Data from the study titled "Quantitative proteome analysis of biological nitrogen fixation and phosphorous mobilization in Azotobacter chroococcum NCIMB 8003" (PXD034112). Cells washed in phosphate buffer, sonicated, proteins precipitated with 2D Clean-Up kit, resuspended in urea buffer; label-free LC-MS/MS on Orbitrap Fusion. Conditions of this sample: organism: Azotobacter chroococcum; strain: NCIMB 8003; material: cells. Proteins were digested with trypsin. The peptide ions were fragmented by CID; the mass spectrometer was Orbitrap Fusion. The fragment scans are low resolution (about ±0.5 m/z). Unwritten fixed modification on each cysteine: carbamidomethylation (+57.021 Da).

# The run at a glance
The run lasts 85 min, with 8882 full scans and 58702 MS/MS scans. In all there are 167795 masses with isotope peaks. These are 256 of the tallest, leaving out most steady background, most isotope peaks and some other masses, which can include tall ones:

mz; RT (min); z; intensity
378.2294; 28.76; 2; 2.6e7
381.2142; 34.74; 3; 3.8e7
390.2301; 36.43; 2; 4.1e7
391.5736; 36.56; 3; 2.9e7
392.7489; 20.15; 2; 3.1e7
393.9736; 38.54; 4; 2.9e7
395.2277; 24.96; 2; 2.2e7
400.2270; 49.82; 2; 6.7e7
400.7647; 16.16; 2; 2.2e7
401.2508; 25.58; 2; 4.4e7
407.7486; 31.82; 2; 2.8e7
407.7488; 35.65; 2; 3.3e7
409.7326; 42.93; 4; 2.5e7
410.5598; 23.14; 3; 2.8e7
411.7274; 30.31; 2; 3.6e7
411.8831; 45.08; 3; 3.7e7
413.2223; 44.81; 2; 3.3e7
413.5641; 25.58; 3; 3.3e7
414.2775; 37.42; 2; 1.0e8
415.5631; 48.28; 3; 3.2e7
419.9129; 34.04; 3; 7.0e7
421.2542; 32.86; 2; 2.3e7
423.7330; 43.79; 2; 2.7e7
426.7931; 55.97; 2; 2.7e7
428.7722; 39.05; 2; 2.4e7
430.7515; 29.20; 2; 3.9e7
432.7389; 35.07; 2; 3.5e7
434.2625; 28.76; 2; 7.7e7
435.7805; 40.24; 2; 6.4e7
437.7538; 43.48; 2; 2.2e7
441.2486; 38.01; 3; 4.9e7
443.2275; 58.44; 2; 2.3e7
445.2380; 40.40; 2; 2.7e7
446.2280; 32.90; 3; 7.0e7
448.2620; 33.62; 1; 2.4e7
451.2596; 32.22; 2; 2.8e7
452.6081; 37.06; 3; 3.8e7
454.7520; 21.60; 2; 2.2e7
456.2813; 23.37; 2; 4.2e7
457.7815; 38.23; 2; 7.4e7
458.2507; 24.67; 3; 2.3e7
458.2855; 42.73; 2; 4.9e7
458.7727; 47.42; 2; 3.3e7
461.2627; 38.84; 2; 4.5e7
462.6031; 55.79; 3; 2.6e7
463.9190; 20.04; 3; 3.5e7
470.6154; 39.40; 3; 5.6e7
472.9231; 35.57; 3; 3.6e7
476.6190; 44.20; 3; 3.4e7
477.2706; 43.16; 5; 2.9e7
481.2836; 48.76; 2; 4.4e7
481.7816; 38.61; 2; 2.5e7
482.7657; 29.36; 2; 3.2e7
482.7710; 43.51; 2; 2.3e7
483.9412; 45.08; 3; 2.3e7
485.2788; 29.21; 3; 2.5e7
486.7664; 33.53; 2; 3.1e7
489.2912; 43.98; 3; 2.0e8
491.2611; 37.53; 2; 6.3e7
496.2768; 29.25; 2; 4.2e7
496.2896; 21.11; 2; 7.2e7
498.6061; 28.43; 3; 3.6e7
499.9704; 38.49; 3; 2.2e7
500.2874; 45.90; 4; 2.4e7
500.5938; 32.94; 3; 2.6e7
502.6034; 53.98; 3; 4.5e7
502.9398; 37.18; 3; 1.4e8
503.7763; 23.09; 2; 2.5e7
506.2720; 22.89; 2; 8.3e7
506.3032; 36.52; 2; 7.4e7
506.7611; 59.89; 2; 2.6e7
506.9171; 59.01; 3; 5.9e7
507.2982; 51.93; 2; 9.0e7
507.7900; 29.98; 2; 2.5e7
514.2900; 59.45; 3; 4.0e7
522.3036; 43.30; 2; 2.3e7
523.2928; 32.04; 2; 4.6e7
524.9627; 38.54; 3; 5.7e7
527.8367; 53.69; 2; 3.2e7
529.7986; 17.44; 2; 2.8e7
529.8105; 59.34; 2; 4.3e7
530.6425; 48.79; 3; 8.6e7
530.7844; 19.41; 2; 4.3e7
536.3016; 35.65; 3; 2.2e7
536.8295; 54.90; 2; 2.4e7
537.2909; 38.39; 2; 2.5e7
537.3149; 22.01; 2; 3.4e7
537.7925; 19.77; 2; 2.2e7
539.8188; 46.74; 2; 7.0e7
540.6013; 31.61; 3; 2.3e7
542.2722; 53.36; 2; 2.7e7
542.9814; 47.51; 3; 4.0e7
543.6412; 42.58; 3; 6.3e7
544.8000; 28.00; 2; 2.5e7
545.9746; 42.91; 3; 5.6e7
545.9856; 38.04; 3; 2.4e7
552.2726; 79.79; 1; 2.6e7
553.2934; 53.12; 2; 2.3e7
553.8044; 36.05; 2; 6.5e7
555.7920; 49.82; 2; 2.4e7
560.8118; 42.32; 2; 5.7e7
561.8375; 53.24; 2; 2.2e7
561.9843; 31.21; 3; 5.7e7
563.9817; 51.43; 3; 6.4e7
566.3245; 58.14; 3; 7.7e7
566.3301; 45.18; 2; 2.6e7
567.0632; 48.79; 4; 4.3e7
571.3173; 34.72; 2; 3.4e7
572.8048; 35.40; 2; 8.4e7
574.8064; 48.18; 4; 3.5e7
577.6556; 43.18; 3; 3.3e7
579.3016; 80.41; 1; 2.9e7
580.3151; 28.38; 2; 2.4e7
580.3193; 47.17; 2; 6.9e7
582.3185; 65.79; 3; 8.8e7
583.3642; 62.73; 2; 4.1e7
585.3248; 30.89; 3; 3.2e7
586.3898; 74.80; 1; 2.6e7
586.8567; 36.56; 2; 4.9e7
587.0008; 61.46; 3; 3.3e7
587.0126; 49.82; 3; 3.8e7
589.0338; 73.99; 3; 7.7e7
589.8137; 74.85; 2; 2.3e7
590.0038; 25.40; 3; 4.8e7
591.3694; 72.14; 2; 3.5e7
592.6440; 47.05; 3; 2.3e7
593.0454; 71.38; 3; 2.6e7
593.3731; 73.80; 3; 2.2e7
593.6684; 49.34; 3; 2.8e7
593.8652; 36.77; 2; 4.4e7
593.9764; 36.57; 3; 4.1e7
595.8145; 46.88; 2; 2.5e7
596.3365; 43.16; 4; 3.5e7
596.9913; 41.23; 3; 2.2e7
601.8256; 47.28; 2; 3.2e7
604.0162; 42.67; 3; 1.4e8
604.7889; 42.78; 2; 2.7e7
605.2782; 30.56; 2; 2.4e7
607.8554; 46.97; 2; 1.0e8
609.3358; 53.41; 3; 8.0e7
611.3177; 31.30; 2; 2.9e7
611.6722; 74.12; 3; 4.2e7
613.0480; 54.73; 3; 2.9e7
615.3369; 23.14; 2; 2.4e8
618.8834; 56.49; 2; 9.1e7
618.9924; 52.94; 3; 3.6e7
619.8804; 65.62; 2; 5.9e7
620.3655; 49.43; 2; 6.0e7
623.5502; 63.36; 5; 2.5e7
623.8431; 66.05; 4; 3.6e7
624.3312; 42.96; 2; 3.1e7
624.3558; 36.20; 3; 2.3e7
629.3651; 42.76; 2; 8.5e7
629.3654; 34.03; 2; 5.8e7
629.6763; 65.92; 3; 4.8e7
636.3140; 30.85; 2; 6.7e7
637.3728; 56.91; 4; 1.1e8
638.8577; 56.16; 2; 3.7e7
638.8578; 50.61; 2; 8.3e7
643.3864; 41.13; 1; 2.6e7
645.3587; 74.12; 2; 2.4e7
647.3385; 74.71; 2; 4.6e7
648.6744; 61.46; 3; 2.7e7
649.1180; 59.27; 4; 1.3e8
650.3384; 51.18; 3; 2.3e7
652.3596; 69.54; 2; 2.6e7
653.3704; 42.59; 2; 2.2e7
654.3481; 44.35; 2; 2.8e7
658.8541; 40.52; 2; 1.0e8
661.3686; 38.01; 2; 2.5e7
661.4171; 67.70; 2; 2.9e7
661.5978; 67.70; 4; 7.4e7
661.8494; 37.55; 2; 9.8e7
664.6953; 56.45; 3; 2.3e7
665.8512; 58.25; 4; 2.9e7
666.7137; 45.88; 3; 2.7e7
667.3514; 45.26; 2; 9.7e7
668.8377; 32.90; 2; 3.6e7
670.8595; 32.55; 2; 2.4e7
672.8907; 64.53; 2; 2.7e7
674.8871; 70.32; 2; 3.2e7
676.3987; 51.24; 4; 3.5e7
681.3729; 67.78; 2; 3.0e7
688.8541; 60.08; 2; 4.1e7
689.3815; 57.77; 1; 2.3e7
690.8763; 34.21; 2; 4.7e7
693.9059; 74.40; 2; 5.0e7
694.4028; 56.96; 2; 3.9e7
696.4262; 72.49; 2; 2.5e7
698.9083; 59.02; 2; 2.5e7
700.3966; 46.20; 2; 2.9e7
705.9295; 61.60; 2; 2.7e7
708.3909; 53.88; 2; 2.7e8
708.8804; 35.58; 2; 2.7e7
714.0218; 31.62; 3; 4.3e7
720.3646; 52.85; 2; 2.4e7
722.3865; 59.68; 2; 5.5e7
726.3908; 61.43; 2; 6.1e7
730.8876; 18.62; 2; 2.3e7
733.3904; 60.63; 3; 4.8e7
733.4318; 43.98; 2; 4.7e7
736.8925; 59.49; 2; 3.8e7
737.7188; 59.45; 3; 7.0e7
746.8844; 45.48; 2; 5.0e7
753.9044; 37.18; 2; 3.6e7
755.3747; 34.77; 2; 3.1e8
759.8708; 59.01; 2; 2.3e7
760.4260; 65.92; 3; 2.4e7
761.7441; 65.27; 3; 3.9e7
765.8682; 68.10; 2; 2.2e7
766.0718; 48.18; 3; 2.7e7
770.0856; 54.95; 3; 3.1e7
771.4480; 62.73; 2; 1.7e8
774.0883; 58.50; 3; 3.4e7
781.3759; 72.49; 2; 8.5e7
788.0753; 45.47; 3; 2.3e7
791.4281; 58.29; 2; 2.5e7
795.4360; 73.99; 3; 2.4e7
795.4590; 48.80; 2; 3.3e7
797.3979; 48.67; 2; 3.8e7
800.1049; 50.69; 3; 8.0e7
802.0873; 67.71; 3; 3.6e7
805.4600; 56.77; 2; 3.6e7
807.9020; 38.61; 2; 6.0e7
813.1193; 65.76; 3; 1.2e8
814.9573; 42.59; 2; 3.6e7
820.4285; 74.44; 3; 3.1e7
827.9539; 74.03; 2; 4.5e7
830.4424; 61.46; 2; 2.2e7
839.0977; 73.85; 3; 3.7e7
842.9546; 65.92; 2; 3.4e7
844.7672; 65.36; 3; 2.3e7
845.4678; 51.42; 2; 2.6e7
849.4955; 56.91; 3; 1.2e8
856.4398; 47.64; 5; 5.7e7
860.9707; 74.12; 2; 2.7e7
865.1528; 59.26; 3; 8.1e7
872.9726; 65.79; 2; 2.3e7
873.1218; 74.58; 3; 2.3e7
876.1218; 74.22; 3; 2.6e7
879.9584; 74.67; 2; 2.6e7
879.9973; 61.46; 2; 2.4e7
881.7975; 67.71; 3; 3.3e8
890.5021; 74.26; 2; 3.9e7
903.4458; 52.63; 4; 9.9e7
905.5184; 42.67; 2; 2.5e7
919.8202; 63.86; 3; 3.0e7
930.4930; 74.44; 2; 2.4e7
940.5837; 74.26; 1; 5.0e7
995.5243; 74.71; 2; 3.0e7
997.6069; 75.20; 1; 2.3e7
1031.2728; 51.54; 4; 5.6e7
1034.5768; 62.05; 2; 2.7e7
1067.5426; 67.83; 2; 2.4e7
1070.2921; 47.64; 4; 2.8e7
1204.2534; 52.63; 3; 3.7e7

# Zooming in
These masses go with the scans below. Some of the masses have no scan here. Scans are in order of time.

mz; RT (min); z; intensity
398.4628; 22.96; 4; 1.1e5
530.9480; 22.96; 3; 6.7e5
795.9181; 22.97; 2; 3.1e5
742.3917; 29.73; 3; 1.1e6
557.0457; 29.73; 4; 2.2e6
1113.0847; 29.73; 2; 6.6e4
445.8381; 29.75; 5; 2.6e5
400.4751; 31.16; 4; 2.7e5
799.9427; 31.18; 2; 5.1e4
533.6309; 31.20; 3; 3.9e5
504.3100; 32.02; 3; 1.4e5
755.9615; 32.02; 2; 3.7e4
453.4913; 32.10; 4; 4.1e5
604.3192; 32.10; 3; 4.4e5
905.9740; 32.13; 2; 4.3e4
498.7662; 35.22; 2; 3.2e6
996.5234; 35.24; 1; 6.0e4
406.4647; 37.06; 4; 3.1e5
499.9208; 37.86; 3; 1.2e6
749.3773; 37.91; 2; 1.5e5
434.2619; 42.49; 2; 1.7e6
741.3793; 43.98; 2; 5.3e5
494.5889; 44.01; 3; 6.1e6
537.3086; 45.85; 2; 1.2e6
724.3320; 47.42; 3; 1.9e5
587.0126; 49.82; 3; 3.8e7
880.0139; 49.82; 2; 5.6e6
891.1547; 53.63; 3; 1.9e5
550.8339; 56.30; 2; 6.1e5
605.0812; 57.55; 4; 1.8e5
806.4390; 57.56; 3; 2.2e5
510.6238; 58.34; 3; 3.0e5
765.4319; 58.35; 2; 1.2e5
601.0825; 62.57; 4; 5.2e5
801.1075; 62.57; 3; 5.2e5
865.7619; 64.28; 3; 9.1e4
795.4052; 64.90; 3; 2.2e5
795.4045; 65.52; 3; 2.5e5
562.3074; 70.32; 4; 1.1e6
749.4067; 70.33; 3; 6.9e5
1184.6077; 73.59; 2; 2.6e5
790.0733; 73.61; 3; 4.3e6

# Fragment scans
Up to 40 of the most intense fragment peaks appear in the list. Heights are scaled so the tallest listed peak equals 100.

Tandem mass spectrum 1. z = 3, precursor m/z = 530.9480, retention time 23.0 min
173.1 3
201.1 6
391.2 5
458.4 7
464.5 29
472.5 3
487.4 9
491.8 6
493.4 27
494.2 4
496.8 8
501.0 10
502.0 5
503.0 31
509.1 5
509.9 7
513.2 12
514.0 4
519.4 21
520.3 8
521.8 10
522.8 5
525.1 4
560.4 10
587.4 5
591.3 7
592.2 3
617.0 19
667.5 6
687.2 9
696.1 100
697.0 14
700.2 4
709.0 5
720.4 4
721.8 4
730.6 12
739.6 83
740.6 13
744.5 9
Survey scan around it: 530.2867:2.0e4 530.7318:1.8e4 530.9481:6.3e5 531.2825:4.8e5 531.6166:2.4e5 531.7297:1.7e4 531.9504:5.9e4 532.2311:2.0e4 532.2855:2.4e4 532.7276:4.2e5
Likeliest peptide: LSGTLDRKEAESER, 0.99
Explained peaks: 173.1 [a2], 201.1 [b2], 391.2 [y3], 464.5 [y12 3+], 472.5 [b5], 493.4 [y13 3+], 501.0 [b9 2+], 503.0 [y8 2+], 560.4 [y9 2+], 587.4 [b6], 591.3 [y5], 592.2 [y5 M+1], 617.0 [y10 2+], 667.5 [y11 2+], 696.1 [y12 2+], 709.0 [b13 2+], 720.4 [y6], 730.6 [y13-H2O 2+], 739.6 [y13 2+]

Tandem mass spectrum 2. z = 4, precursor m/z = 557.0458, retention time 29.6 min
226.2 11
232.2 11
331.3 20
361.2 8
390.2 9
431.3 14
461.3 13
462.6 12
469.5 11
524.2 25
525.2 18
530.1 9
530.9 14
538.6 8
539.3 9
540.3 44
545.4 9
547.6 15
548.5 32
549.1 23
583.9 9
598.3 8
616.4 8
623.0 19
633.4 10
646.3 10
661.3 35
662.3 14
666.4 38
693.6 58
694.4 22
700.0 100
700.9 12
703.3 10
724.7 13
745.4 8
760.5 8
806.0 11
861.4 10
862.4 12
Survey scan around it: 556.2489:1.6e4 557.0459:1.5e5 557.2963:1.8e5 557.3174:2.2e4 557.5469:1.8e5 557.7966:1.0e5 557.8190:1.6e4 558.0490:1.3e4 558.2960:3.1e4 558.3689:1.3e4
Likeliest peptide: KTEGAQPKPNDVVTVHYEGR, 0.99
Explained peaks: 232.2 [y2], 331.3 [y5 2+ or a3], 361.2 [y3], 431.3 [y7 2+], 469.5 [b9 2+], 524.2 [y4], 583.9 [b11 2+], 633.4 [b12 2+], 661.3 [y5], 662.3 [y5 M+1], 666.4 [y18 3+], 693.6 [y12 2+], 700.0 [y19 3+], 760.5 [y6], 806.0 [y14 2+], 861.4 [y7]

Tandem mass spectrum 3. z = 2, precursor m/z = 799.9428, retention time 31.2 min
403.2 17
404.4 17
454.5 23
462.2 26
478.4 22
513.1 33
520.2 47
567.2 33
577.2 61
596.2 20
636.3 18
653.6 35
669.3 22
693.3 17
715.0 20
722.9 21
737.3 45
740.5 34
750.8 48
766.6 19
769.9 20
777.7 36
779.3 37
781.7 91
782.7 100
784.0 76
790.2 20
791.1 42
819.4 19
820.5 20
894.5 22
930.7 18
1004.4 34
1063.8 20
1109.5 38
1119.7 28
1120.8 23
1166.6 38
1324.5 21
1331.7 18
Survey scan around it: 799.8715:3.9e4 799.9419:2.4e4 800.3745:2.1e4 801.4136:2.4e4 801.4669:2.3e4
Likeliest peptide: LHTKDNLMEELKK, 0.90
Explained peaks: 462.2 [b4-H2O], 577.2 [b5-H2O], 777.7 [y6], 791.1 [precursor-H2O 2+], 1004.4 [y8], 1119.7 [y9], 1120.8 [y9 M+1], 1324.5 [b11], 1331.7 [y11-NH3]

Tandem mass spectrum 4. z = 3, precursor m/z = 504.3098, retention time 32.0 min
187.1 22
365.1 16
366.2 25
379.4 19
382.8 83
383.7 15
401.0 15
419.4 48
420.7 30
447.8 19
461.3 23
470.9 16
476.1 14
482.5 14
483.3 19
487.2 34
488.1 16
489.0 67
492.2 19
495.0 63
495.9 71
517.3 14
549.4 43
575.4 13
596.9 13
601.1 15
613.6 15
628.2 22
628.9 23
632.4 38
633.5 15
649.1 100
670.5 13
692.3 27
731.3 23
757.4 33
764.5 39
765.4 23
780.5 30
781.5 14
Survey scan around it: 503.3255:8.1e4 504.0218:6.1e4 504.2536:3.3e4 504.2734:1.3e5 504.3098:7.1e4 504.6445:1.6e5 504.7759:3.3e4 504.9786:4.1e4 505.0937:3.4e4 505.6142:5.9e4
Likeliest peptide: TIAKPVAVVDDKVR, 0.90
Explained peaks: 187.1 [a2], 366.2 [y6 2+], 470.9 [y13 3+], 483.3 [a5], 517.3 [y4], 549.4 [y10 2+], 613.6 [y11 2+], 632.4 [y5], 633.5 [y5 M+1], 649.1 [y12 2+], 731.3 [y6], 780.5 [b8], 781.5 [b8 M+1]

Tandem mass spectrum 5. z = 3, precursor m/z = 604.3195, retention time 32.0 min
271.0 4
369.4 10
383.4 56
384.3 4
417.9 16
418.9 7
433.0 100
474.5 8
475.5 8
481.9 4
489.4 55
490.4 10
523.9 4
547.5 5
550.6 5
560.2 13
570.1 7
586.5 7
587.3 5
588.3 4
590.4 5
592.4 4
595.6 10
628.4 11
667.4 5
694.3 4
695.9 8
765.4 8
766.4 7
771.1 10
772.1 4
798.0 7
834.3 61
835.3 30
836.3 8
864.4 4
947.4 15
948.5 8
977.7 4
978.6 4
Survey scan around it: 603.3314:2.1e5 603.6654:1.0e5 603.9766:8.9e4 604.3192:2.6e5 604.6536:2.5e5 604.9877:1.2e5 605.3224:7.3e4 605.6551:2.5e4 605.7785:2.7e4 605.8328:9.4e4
Likeliest peptide: SRLTVAHVLPEEAHHD, 0.90
Explained peaks: 271.0 [y2], 369.4 [y6 2+], 383.4 [b7 2+], 417.9 [y7 2+], 433.0 [b8 2+], 474.5 [y8 2+], 489.4 [b9 2+], 523.9 [y9 2+], 560.2 [b15 3+], 592.4 [y10 2+], 628.4 [b6], 765.4 [b7], 771.1 [b14 2+], 834.3 [y7], 835.3 [y7 M+1], 864.4 [b8], 947.4 [y8], 948.5 [y8 M+1], 977.7 [b9]

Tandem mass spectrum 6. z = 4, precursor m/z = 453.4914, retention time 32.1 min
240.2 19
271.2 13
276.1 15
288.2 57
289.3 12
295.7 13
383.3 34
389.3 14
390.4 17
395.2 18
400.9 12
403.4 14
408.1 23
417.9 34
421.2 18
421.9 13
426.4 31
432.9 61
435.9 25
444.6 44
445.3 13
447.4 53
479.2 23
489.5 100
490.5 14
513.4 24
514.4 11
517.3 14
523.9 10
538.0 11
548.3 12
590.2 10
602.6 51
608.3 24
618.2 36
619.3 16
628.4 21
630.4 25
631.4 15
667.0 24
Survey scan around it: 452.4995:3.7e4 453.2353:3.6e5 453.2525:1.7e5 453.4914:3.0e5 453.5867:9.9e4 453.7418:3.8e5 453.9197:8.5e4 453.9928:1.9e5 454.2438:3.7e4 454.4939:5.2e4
The same neutral mass as scan 5, at another charge and at about the same time. Recurring here: scan 5's b6, b7 2+, b8 2+, b9 2+, y2, y7 2+ and y9 2+.
Likeliest peptide: SRLTVAHVLPEEAHHD, 0.99
Explained peaks: 271.2 [y2], 383.3 [b7 2+], 408.1 [y3], 417.9 [y7 2+], 432.9 [b8 2+], 479.2 [y4], 489.5 [b9 2+], 523.9 [y9 2+], 538.0 [b10 2+], 590.2 [y5-H2O], 602.6 [b11 2+], 608.3 [y5], 628.4 [b6], 667.0 [b12 2+]

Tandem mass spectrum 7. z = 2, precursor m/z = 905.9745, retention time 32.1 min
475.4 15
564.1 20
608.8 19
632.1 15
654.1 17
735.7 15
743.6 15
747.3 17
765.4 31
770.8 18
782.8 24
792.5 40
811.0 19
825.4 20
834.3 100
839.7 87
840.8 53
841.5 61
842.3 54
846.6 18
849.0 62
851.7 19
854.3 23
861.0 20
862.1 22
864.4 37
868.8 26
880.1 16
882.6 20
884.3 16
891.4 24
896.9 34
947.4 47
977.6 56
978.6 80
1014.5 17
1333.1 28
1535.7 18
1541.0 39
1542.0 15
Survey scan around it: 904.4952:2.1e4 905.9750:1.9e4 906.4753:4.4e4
The same neutral mass as scan 5, in a different charge state and at about the same time. Recurring here: that scan's b7, b9, y7 and y8.
Likeliest peptide: SRLTVAHVLPEEAHHD, 0.90
Explained peaks: 765.4 [b7], 834.3 [y7], 839.7 [b15 2+], 846.6 [b8-H2O], 896.9 [precursor-H2O 2+], 947.4 [y8], 977.6 [b9], 1541.0 [b14], 1542.0 [b14 M+1]

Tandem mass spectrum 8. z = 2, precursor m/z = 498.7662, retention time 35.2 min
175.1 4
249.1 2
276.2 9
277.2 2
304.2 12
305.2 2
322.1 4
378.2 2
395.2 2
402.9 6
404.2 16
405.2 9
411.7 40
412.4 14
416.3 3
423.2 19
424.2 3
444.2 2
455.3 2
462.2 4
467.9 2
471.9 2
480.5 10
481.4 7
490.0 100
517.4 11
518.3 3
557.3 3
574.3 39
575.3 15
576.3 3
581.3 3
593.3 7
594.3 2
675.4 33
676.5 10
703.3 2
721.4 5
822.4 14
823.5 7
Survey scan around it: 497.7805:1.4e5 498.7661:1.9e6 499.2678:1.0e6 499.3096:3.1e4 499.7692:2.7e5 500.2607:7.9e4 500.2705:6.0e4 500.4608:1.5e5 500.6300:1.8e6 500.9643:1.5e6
Likeliest peptide: SSFTGLQTR, 0.99
Explained peaks: 276.2 [y2], 304.2 [b3-H2O], 322.1 [b3], 404.2 [y3], 411.7 [y7 2+], 423.2 [b4], 424.2 [b4 M+1], 462.2 [b5-H2O], 490.0 [precursor-H2O 2+], 517.4 [y4], 518.3 [y4 M+1], 557.3 [y5-NH3], 574.3 [y5], 593.3 [b6], 594.3 [b6 M+1], 675.4 [y6], 676.5 [y6 M+1], 703.3 [b7-H2O], 721.4 [b7], 822.4 [b8 or y7]

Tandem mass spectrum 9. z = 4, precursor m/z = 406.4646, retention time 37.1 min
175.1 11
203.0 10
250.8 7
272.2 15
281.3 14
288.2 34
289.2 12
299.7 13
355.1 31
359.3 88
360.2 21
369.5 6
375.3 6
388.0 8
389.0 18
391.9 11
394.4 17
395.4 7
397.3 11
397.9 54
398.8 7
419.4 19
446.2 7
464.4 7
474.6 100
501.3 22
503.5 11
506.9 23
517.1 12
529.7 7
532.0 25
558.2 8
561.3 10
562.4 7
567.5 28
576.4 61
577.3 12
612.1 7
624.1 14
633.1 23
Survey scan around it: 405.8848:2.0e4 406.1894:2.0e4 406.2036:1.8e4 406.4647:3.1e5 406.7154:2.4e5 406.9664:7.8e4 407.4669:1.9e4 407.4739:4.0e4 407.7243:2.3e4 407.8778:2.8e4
Likeliest peptide: DSSRDPDKSYLALR, 0.90
Explained peaks: 175.1 [y1 or a2], 203.0 [b2], 272.2 [b3-H2O or b5-H2O 2+], 281.3 [b5 2+], 288.2 [y2], 355.1 [y9 3+], 359.3 [y3], 360.2 [y3 M+1], 446.2 [b4], 474.6 [y12 3+ or y8-H2O 2+], 503.5 [y13 3+], 532.0 [y9 2+], 561.3 [b5], 567.5 [b10-H2O 2+], 576.4 [b10 2+], 633.1 [b11 2+]

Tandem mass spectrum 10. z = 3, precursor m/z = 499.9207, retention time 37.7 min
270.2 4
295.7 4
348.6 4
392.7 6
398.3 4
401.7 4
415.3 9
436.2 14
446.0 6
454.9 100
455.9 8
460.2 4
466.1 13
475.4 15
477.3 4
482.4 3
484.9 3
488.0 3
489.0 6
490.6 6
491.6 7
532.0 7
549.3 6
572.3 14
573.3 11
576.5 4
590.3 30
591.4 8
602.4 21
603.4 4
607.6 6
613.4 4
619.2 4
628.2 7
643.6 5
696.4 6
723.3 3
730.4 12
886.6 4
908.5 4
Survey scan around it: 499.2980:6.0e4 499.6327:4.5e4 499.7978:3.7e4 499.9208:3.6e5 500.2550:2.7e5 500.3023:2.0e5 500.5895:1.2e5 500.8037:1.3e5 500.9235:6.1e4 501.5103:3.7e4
Likeliest peptide: THHTLPDFIM[Oxidation]NR, 0.90
Explained peaks: 401.7 [b7 2+], 436.2 [y3], 454.9 [y7 2+], 466.1 [b8-H2O 2+ or y11 3+], 475.4 [b8 2+], 477.3 [b4], 532.0 [b9 2+], 549.3 [y4], 572.3 [b5-H2O], 590.3 [b5], 591.4 [b5 M+1], 696.4 [y5], 908.5 [y7]

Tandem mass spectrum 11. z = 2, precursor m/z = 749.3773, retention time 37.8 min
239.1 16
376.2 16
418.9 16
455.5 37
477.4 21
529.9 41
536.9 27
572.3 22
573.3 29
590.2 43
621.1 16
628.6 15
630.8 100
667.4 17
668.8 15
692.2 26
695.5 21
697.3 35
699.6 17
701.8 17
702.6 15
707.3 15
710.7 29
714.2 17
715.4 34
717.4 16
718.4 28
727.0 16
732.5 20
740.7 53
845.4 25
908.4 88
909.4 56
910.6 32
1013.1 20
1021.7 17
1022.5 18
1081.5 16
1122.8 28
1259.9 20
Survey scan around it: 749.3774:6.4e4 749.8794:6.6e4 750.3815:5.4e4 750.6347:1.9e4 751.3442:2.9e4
The same neutral mass as scan 10, in a different charge state and at about the same time. Recurring here: that scan's b4, b5 and y7.
Likeliest peptide: THHTLPDFIM[Oxidation]NR, 0.90
Explained peaks: 239.1 [b2], 376.2 [b3], 477.4 [b4], 572.3 [b5-H2O], 590.2 [b5], 630.8 [y10 2+], 740.7 [precursor-H2O 2+], 908.4 [y7], 909.4 [y7 M+1], 1021.7 [y8], 1122.8 [y9], 1259.9 [y10]

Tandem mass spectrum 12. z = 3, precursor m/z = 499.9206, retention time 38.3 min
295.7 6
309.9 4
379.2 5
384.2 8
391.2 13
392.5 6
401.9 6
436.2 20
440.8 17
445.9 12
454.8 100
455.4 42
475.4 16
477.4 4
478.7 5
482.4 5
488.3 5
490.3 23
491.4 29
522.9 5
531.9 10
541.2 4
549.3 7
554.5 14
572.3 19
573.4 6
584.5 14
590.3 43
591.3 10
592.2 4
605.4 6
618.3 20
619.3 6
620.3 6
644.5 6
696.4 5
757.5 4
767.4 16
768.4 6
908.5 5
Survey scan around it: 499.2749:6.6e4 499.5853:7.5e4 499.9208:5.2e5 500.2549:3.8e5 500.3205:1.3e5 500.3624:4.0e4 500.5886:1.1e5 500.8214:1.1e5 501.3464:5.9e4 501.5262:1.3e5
The same neutral mass as scan 11, at another charge and at about the same time. Recurring here: scan 11's b4, b5 and y7.
Likeliest peptide: THHTLPDFIM[Oxidation]NR, 0.99
Explained peaks: 295.7 [b5 2+], 401.9 [b7 2+], 436.2 [y3], 445.9 [y7-H2O 2+], 454.8 [y7 2+], 475.4 [b8 2+], 477.4 [b4], 531.9 [b9 2+], 549.3 [y4], 572.3 [b5-H2O], 573.4 [b5-H2O M+1], 590.3 [b5], 591.3 [b5 M+1], 605.4 [b10 2+], 696.4 [y5], 908.5 [y7]

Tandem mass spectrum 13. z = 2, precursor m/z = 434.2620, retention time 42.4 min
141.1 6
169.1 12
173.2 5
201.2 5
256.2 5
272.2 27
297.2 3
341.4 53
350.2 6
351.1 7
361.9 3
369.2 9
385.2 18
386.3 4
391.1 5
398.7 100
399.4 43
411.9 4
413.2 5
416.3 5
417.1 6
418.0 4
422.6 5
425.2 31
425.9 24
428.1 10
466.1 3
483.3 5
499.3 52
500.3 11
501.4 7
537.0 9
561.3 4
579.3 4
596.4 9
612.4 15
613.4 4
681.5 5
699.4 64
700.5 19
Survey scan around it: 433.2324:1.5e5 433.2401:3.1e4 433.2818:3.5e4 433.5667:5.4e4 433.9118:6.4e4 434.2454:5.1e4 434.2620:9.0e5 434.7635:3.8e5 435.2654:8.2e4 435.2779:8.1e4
Likeliest peptide: APSLNLPR, 0.99
Explained peaks: 141.1 [a2], 169.1 [b2], 256.2 [b3], 272.2 [y2], 341.4 [y6-H2O 2+], 350.2 [y6 2+], 369.2 [b4], 385.2 [y3], 386.3 [y3 M+1], 398.7 [y7 2+], 425.2 [precursor-H2O 2+], 483.3 [b5], 499.3 [y4], 500.3 [y4 M+1], 579.3 [b6-NH3], 596.4 [b6], 612.4 [y5], 613.4 [y5 M+1], 681.5 [y6-H2O], 699.4 [y6], 700.5 [y6 M+1]

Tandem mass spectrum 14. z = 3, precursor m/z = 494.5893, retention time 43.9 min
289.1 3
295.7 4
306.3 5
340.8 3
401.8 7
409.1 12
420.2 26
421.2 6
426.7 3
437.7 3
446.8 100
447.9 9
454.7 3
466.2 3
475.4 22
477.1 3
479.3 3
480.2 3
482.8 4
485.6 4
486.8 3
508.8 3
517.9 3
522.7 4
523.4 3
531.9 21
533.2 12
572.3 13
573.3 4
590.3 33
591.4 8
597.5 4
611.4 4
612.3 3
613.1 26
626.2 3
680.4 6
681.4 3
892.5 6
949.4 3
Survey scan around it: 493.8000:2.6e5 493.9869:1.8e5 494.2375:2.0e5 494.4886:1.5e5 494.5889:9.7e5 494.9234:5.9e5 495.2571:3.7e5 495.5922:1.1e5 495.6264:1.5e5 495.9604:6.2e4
Compared with scan 12, this peptide measures about 15.99 Da lighter. Recurring here: that scan's b5, b5 2+, b7 2+, b8 2+ and b9 2+. Moved by the same mass, divided by the ion's charge: scan 12's b10 2+ to 597.5, y3 to 420.2, y4 to 533.2, y5 to 680.4, y7 to 892.5.
Likeliest peptide: THHTLPDFIMNR, 0.99
Explained peaks: 289.1 [y2], 295.7 [b5 2+], 340.8 [y5 2+], 401.8 [b7 2+], 420.2 [y3], 421.2 [y3 M+1], 446.8 [y7 2+], 475.4 [b8 2+], 531.9 [b9 2+], 533.2 [y4], 572.3 [b5-H2O], 573.3 [b5-H2O M+1], 590.3 [b5], 591.4 [b5 M+1], 597.5 [b10 2+], 680.4 [y5], 681.4 [y5 M+1], 892.5 [y7], 949.4 [b8]

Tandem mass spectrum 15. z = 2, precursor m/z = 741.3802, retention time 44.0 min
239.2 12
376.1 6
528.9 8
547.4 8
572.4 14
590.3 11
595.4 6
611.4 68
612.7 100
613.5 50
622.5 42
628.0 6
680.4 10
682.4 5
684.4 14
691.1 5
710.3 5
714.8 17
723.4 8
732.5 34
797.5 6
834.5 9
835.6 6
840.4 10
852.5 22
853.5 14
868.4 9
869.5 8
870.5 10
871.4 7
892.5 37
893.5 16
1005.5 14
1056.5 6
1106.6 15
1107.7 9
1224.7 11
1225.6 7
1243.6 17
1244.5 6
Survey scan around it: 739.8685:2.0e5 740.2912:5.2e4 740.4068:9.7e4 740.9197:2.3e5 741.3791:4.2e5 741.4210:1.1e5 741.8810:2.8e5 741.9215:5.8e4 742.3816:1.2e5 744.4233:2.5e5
Same neutral mass as scan 14, at another charge and at about the same time. Recurring here: that scan's b5, y5 and y7.
Likeliest peptide: THHTLPDFIMNR, 0.99
Explained peaks: 239.2 [b2], 376.1 [b3], 572.4 [b5-H2O], 590.3 [b5], 622.5 [y10 2+], 680.4 [y5], 691.1 [y11 2+], 732.5 [precursor-H2O 2+], 892.5 [y7], 893.5 [y7 M+1], 1005.5 [y8], 1106.6 [y9], 1107.7 [y9 M+1], 1243.6 [y10], 1244.5 [y10 M+1]

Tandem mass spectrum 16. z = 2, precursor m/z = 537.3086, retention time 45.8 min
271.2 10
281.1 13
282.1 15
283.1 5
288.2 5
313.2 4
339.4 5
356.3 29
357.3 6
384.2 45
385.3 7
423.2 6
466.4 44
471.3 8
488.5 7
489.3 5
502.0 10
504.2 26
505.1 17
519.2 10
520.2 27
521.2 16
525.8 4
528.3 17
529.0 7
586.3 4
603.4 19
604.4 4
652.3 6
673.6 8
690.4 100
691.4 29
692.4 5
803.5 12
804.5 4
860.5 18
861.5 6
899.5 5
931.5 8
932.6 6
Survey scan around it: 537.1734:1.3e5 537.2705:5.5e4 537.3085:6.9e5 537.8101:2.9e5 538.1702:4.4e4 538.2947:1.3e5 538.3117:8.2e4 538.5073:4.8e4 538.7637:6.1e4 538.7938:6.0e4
Likeliest peptide: AAAGISDSLIR, 0.99
Explained peaks: 271.2 [b4], 288.2 [y2], 356.3 [a5], 384.2 [b5], 385.3 [b5 M+1], 466.4 [y9 2+], 471.3 [b6], 488.5 [y4], 502.0 [y10 2+], 528.3 [precursor-H2O 2+], 586.3 [b7], 603.4 [y5], 604.4 [y5 M+1], 690.4 [y6], 691.4 [y6 M+1], 803.5 [y7], 804.5 [y7 M+1], 860.5 [y8], 861.5 [y8 M+1], 899.5 [b10], 931.5 [y9], 932.6 [y9 M+1]

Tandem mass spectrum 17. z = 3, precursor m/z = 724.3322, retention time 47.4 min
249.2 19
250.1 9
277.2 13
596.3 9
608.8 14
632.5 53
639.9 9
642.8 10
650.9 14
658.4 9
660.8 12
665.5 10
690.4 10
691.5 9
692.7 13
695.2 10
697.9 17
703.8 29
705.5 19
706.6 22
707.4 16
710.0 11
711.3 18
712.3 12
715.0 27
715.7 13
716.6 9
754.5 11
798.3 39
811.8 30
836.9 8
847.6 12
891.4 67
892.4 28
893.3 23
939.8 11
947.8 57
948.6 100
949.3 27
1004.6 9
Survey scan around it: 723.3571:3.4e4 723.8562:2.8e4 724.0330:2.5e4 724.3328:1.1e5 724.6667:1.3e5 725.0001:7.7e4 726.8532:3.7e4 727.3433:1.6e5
Likeliest peptide: YLLCNADEM[Oxidation]EPNTWKDR, 0.99
Explained peaks: 249.2 [a2], 277.2 [b2], 632.5 [y15 3+], 705.5 [y5], 707.4 [a6], 754.5 [y12 2+], 811.8 [y13 2+], 891.4 [y14 2+], 947.8 [y15 2+], 1004.6 [y16 2+]

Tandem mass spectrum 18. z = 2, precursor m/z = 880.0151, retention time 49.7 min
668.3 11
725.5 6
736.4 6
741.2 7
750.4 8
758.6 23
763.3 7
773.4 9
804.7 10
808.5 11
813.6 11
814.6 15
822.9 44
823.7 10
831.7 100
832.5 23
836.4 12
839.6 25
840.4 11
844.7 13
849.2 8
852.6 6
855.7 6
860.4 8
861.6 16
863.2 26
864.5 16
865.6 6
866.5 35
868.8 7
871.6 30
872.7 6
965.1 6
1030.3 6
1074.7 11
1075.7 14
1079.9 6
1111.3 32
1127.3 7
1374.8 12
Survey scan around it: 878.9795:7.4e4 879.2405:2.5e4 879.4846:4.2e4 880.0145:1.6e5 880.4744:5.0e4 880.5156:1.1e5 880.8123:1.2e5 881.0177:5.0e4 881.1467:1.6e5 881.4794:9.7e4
Likeliest peptide: RVEINLRPLPGAAQQP, 0.90
Explained peaks: 668.3 [y7], 725.5 [b6], 758.6 [b14 2+], 763.3 [y8-H2O], 822.9 [b15 2+], 864.5 [b7-NH3], 865.6 [b7-NH3 M+1], 1074.7 [b9-NH3], 1374.8 [y13]

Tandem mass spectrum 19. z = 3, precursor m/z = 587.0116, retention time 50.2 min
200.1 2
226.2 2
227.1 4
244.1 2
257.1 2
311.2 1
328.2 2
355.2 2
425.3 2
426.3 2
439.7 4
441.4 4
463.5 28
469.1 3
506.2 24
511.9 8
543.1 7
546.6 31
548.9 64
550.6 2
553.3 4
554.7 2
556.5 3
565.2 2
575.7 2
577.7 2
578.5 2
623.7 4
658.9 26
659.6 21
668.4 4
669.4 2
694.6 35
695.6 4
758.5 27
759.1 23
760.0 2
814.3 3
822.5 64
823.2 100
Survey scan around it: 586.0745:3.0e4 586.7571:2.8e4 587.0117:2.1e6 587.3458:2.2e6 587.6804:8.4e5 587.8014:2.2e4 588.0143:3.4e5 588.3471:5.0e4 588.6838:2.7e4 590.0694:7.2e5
Same neutral mass as scan 18, at another charge and at about the same time. Recurring here: scan 18's b14 2+, b15 2+ and y7.
Likeliest peptide: RVEINLRPLPGAAQQP, 0.90
Explained peaks: 226.2 [y2-H2O], 227.1 [y2-NH3], 244.1 [y2], 441.4 [b7 2+], 463.5 [b13 3+], 506.2 [b14 3+], 546.6 [b9 2+], 548.9 [b15 3+], 553.3 [y6-H2O], 623.7 [b11 2+], 658.9 [b12 2+], 668.4 [y7], 669.4 [y7 M+1], 694.6 [b13 2+], 758.5 [b14 2+], 822.5 [b15 2+]

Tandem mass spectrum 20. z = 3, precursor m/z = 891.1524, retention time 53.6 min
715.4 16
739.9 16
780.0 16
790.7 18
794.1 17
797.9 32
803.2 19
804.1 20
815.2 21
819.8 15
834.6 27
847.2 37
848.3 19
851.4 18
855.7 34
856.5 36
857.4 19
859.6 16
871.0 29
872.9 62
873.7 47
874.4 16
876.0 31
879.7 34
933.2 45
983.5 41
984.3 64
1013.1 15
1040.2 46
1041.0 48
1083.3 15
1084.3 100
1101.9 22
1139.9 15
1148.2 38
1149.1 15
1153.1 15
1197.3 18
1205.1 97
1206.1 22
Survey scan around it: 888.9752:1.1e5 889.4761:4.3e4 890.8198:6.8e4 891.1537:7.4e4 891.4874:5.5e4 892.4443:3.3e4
Likeliest peptide: VYNQSLTATLIEAHGEKQAEQIVK selected as M+1, 0.30; else VYNQ[Deamidated]SLTATLIEAHGEKQAEQIVK, 0.25; else VYN[Deamidated]QSLTATLIEAHGEKQAEQIVK, 0.20
Either deamidation, or the instrument picked a heavier isotope.
Explained peaks, taking the likeliest candidate: 790.7 [y14 2+], 847.2 [y15 2+], 933.2 [y17 2+], 983.5 [y18 2+], 1040.2 [y19 2+], 1205.1 [y22 2+]

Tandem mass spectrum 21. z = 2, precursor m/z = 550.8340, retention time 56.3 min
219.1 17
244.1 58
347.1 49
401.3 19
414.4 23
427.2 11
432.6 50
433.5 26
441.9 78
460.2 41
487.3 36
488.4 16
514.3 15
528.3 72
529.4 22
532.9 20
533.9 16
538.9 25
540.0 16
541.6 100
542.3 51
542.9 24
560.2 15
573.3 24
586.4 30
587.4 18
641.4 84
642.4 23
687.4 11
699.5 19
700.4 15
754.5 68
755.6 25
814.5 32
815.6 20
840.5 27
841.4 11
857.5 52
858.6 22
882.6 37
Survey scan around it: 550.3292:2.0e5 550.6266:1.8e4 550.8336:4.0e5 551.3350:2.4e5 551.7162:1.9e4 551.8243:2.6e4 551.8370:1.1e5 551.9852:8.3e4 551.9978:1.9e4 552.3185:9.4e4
Likeliest peptide: FAQLINGLPK, 0.99
Explained peaks: 219.1 [b2], 244.1 [y2], 347.1 [b3], 441.9 [y8 2+], 460.2 [b4], 528.3 [y5], 529.4 [y5 M+1], 541.6 [precursor-H2O 2+], 573.3 [b5], 641.4 [y6], 642.4 [y6 M+1], 687.4 [b6], 754.5 [y7], 755.6 [y7 M+1], 840.5 [b8-NH3], 841.4 [b8-NH3 M+1], 857.5 [b8], 858.6 [b8 M+1], 882.6 [y8]

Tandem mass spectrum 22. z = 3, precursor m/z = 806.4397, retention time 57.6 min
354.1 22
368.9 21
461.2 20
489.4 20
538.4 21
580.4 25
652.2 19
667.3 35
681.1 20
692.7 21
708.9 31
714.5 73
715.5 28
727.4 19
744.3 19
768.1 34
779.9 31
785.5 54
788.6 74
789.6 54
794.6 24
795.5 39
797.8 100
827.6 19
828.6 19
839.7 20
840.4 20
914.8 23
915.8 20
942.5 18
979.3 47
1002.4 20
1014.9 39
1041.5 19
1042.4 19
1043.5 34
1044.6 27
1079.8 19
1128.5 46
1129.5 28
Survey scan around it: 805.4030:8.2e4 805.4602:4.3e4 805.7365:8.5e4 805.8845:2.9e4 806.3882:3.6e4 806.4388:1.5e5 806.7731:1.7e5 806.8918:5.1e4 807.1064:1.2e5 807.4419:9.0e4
Likeliest peptide: M[Oxidation]NKAELIDAISTATDLPKATAAR, 0.99
Explained peaks: 461.2 [b4], 489.4 [y5], 652.2 [b12 2+ or y13 2+], 667.3 [b19 3+], 708.9 [y14 2+], 714.5 [y7], 715.5 [y7 M+1], 744.3 [y15 2+], 827.6 [y8], 914.8 [y18 2+], 942.5 [y9], 979.3 [y19 2+], 1002.4 [b9], 1014.9 [y20 2+], 1043.5 [y10], 1044.6 [y10 M+1]

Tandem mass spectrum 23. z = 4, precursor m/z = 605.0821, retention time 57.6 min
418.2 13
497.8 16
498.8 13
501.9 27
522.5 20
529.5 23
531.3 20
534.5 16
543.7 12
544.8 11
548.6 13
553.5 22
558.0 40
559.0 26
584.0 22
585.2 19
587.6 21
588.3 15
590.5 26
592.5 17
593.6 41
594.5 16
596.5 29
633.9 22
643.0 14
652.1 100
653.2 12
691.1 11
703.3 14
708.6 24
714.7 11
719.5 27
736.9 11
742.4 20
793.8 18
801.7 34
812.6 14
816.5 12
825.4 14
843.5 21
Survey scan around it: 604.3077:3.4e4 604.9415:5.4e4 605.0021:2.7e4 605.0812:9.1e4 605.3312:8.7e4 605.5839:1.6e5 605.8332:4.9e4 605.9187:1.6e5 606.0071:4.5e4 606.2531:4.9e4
Likeliest peptide: M[Oxidation]NKAELIDAISTATDLPKATAAR, 0.99
Explained peaks: 418.2 [y4], 501.9 [b9 2+], 558.0 [y11 2+], 652.1 [y13 2+], 703.3 [b6], 708.6 [y14 2+], 801.7 [y16 2+], 816.5 [b7]

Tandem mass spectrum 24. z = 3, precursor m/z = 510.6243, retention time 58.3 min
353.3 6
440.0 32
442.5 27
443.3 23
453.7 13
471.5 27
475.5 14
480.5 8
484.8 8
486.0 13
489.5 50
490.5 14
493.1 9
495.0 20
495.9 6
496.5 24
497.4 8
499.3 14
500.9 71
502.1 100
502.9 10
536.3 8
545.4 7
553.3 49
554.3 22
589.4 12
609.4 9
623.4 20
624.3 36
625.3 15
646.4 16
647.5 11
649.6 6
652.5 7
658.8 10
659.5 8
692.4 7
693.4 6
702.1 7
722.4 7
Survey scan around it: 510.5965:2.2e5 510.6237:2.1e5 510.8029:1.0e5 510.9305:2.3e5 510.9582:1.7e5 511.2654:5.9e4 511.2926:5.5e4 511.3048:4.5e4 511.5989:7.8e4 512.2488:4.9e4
Likeliest peptide: KSLLFGPYAGFTTK, 0.99
Explained peaks: 453.7 [b8 2+], 471.5 [y9 2+], 489.5 [b9 2+], 553.3 [y5], 554.3 [y5 M+1], 589.4 [b5], 624.3 [y6], 625.3 [y6 M+1], 646.4 [b6]

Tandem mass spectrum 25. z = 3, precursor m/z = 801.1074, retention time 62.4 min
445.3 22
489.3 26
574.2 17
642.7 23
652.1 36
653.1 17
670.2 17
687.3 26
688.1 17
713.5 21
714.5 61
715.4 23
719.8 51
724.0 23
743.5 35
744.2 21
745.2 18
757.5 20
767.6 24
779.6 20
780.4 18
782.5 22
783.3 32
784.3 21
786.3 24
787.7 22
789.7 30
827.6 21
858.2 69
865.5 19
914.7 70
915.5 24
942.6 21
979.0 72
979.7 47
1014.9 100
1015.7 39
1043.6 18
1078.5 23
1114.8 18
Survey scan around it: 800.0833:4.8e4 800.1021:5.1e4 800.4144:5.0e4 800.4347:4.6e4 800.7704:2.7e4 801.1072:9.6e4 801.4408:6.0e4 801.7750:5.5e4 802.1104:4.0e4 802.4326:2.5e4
Compared with scan 22, the neutral mass is about 16.00 Da lighter. The peaks in common include scan 22's y5, y7, y8, y9, y15 2+, y18 2+, y19 2+ and y20 2+. Moved by the same mass: that scan's b4 to 445.3.
Likeliest peptide: MNKAELIDAISTATDLPKATAAR, 0.99
Explained peaks: 445.3 [b4], 489.3 [y5], 574.2 [b5], 652.1 [y13 2+], 687.3 [b6], 714.5 [y7], 715.4 [y7 M+1], 719.8 [y21 3+ or b21 3+], 744.2 [y15 2+], 757.5 [y22 3+], 782.5 [b7-H2O], 827.6 [y8], 858.2 [y17 2+], 914.7 [y18 2+], 942.6 [y9], 979.0 [y19 2+], 1014.9 [y20 2+], 1078.5 [y21 2+ or b21 2+]

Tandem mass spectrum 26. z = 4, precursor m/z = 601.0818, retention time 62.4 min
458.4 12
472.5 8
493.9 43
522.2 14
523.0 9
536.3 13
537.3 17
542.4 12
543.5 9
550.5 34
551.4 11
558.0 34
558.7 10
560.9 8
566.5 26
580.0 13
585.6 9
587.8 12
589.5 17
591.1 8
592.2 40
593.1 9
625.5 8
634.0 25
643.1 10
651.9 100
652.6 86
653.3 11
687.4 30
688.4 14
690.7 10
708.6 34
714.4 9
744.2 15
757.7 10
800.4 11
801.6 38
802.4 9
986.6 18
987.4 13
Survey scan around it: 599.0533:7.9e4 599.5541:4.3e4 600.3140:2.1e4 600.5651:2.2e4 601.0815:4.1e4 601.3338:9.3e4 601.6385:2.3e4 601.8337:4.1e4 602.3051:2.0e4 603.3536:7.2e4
Same neutral mass as scan 25, in a different charge state and at about the same time. Shared peaks include that scan's b6, y7, y13 2+, y15 2+ and y22 3+.
Likeliest peptide: MNKAELIDAISTATDLPKATAAR, 0.90
Explained peaks: 458.4 [b8 2+], 493.9 [b9 2+], 550.5 [b10 2+], 558.0 [y11 2+], 651.9 [y13 2+], 687.4 [b6], 688.4 [b6 M+1], 708.6 [y14 2+], 714.4 [y7], 744.2 [y15 2+], 757.7 [y22 3+], 800.4 [b7], 801.6 [y16 2+], 986.6 [b9], 987.4 [b9 M+1]

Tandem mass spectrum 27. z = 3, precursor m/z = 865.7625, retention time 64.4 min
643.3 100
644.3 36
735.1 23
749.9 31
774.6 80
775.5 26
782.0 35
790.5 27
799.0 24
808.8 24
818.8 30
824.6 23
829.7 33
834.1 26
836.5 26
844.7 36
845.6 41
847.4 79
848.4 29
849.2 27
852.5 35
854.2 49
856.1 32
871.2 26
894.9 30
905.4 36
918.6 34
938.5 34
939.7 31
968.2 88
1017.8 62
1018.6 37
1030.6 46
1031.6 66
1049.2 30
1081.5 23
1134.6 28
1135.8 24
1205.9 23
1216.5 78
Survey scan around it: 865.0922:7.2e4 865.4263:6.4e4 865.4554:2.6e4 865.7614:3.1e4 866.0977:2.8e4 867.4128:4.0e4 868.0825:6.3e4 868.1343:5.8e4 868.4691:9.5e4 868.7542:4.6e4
Likeliest peptide: unassigned

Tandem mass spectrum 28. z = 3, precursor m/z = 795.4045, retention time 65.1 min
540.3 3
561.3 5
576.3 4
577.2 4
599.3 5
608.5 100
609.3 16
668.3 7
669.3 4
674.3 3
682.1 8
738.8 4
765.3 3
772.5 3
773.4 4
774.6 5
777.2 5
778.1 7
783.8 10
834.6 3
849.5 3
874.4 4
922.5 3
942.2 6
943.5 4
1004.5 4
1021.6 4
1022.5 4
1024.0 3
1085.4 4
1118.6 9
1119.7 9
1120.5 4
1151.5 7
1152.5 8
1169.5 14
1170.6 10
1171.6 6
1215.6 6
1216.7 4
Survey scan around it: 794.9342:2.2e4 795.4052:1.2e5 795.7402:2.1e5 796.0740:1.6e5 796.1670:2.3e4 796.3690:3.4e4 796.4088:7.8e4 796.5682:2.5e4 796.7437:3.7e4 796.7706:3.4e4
Likeliest peptide: ESTAIKDYNFPPM[Oxidation]TVIGELDK, 0.99
Explained peaks: 561.3 [y5], 608.5 [y11 2+], 682.1 [y12 2+], 738.8 [y13 2+], 773.4 [y7], 1021.6 [y9], 1022.5 [b9], 1118.6 [y10], 1151.5 [b10-H2O], 1152.5 [b10-NH3], 1169.5 [b10], 1170.6 [b10 M+1], 1215.6 [y11], 1216.7 [y11 M+1]

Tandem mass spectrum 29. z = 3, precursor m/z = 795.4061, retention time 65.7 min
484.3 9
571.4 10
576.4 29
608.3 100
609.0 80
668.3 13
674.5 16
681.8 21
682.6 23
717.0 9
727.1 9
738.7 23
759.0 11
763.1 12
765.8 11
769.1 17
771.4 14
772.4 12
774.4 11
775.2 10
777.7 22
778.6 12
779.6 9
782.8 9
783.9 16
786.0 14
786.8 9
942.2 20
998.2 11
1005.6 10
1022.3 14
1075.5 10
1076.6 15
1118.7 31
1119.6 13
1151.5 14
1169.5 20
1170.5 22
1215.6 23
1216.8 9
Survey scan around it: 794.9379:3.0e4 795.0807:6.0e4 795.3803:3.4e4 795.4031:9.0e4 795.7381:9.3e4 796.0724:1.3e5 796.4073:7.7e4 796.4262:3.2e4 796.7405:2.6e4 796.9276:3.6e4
The same precursor as scan 28. Shared peaks include scan 28's b9, b10, y10, y11, y11 2+, y12 2+ and y13 2+.
Likeliest peptide: ESTAIKDYNFPPM[Oxidation]TVIGELDK, 0.99
Explained peaks: 484.3 [b5-H2O], 576.4 [b10-H2O 2+], 608.3 [y11 2+], 674.5 [y6], 681.8 [y12 2+], 682.6 [b12 2+], 738.7 [y13 2+], 942.2 [y16 2+], 1005.6 [b18 2+], 1022.3 [b9], 1118.7 [y10], 1151.5 [b10-H2O], 1169.5 [b10], 1215.6 [y11], 1216.8 [y11 M+1]

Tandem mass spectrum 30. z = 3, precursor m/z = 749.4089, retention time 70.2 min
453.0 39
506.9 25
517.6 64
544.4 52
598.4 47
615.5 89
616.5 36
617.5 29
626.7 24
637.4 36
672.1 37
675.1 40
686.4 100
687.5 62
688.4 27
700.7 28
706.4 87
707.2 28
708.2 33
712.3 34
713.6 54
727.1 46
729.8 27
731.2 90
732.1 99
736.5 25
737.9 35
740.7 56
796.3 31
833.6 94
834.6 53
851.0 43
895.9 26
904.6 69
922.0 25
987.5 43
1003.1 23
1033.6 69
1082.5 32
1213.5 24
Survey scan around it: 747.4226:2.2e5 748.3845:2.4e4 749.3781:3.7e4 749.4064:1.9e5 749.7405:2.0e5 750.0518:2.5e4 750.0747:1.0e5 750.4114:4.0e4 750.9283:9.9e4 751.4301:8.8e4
Likeliest peptide: EQRLSDEELIEAFAALQKR, 0.90
Explained peaks: 506.9 [y13 3+], 517.6 [y9 2+], 544.4 [y4], 615.5 [y5], 616.5 [y5 M+1], 672.1 [b11 2+], 686.4 [y6], 833.6 [y7], 834.6 [y7 M+1], 904.6 [y8], 987.5 [b8], 1033.6 [y9], 1213.5 [b10]

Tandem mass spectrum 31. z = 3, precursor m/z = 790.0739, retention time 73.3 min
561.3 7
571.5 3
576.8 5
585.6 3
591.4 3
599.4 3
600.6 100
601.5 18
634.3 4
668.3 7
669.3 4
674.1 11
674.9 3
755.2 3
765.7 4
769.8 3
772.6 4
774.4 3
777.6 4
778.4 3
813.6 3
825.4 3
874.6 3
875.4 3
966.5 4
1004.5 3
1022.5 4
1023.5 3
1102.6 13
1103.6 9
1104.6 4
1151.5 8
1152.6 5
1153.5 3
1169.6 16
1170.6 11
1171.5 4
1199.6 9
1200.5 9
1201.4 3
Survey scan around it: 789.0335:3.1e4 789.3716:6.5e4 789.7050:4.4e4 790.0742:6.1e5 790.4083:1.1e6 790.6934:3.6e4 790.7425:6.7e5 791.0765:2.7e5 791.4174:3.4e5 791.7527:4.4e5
Compared with scan 28, this peptide measures about 15.99 Da lighter. Shared peaks include scan 28's b9, b10 and y5. Moved by the same mass, divided by the ion's charge: scan 28's y11 to 1199.6, y11 2+ to 600.6, y12 2+ to 674.1.
Likeliest peptide: ESTAIKDYNFPPMTVIGELDK, 0.90
Explained peaks: 561.3 [y5], 600.6 [y11 2+], 674.1 [y12 2+], 874.6 [y8], 1004.5 [b9-H2O], 1022.5 [b9], 1023.5 [b9 M+1], 1102.6 [y10 or b20-H2O 2+], 1151.5 [b10-H2O], 1169.6 [b10], 1170.6 [b10 M+1], 1199.6 [y11]

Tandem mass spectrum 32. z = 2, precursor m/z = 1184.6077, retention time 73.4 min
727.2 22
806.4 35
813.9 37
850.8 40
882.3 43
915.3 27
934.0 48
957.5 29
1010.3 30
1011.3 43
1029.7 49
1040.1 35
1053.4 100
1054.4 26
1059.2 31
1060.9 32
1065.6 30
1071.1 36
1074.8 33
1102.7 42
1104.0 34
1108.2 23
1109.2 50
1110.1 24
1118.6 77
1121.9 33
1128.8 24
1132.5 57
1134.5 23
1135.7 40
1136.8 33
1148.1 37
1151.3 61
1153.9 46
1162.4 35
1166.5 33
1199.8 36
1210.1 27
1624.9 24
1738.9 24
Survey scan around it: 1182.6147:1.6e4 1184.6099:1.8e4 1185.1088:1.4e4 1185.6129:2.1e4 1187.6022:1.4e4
Relative to scan 29, this peptide measures about 16.00 Da lighter. Moved by the same mass, divided by the ion's charge: that scan's y10 to 1102.7, y11 to 1199.8, y16 2+ to 934.0.
Likeliest peptide: ESTAIKDYNFPPMTVIGELDK, 0.90
Explained peaks: 727.2 [b7-H2O], 934.0 [y16 2+], 1102.7 [y10], 1199.8 [y11], 1738.9 [y15]

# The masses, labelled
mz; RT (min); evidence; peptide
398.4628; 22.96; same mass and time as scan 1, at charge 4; LSGTLDRKEAESER
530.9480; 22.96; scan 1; LSGTLDRKEAESER
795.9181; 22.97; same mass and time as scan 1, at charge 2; LSGTLDRKEAESER
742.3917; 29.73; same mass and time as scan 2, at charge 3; KTEGAQPKPNDVVTVHYEGR
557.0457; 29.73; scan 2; KTEGAQPKPNDVVTVHYEGR
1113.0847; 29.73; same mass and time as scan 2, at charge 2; KTEGAQPKPNDVVTVHYEGR
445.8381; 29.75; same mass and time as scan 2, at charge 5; KTEGAQPKPNDVVTVHYEGR
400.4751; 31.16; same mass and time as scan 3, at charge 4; LHTKDNLMEELKK
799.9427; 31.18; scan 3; LHTKDNLMEELKK
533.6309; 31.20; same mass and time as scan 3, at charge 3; LHTKDNLMEELKK
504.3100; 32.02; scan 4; TIAKPVAVVDDKVR
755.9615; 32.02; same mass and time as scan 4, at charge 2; TIAKPVAVVDDKVR
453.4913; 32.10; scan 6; SRLTVAHVLPEEAHHD
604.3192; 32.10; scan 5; SRLTVAHVLPEEAHHD
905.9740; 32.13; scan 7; SRLTVAHVLPEEAHHD
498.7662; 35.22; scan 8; SSFTGLQTR
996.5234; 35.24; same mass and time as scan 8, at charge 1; SSFTGLQTR
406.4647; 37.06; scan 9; DSSRDPDKSYLALR
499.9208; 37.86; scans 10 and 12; THHTLPDFIM[Oxidation]NR
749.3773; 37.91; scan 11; THHTLPDFIM[Oxidation]NR
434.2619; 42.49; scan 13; APSLNLPR
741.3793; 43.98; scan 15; THHTLPDFIMNR
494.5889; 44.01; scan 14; THHTLPDFIMNR
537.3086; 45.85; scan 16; AAAGISDSLIR
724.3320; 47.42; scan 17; YLLCNADEM[Oxidation]EPNTWKDR
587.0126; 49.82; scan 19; RVEINLRPLPGAAQQP
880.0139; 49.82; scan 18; RVEINLRPLPGAAQQP
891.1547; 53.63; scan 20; VYNQSLTATLIEAHGEKQAEQIVK selected as M+1 (only a guess)
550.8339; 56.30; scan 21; FAQLINGLPK
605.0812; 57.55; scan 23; M[Oxidation]NKAELIDAISTATDLPKATAAR
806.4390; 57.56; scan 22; M[Oxidation]NKAELIDAISTATDLPKATAAR
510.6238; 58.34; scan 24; KSLLFGPYAGFTTK
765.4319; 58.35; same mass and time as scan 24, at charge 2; KSLLFGPYAGFTTK
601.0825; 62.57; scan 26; MNKAELIDAISTATDLPKATAAR
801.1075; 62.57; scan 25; MNKAELIDAISTATDLPKATAAR
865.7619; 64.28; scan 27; unlabelled
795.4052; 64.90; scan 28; ESTAIKDYNFPPM[Oxidation]TVIGELDK
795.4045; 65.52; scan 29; ESTAIKDYNFPPM[Oxidation]TVIGELDK
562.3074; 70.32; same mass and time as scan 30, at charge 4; EQRLSDEELIEAFAALQKR
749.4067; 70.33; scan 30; EQRLSDEELIEAFAALQKR
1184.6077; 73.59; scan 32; ESTAIKDYNFPPMTVIGELDK
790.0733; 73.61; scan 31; ESTAIKDYNFPPMTVIGELDK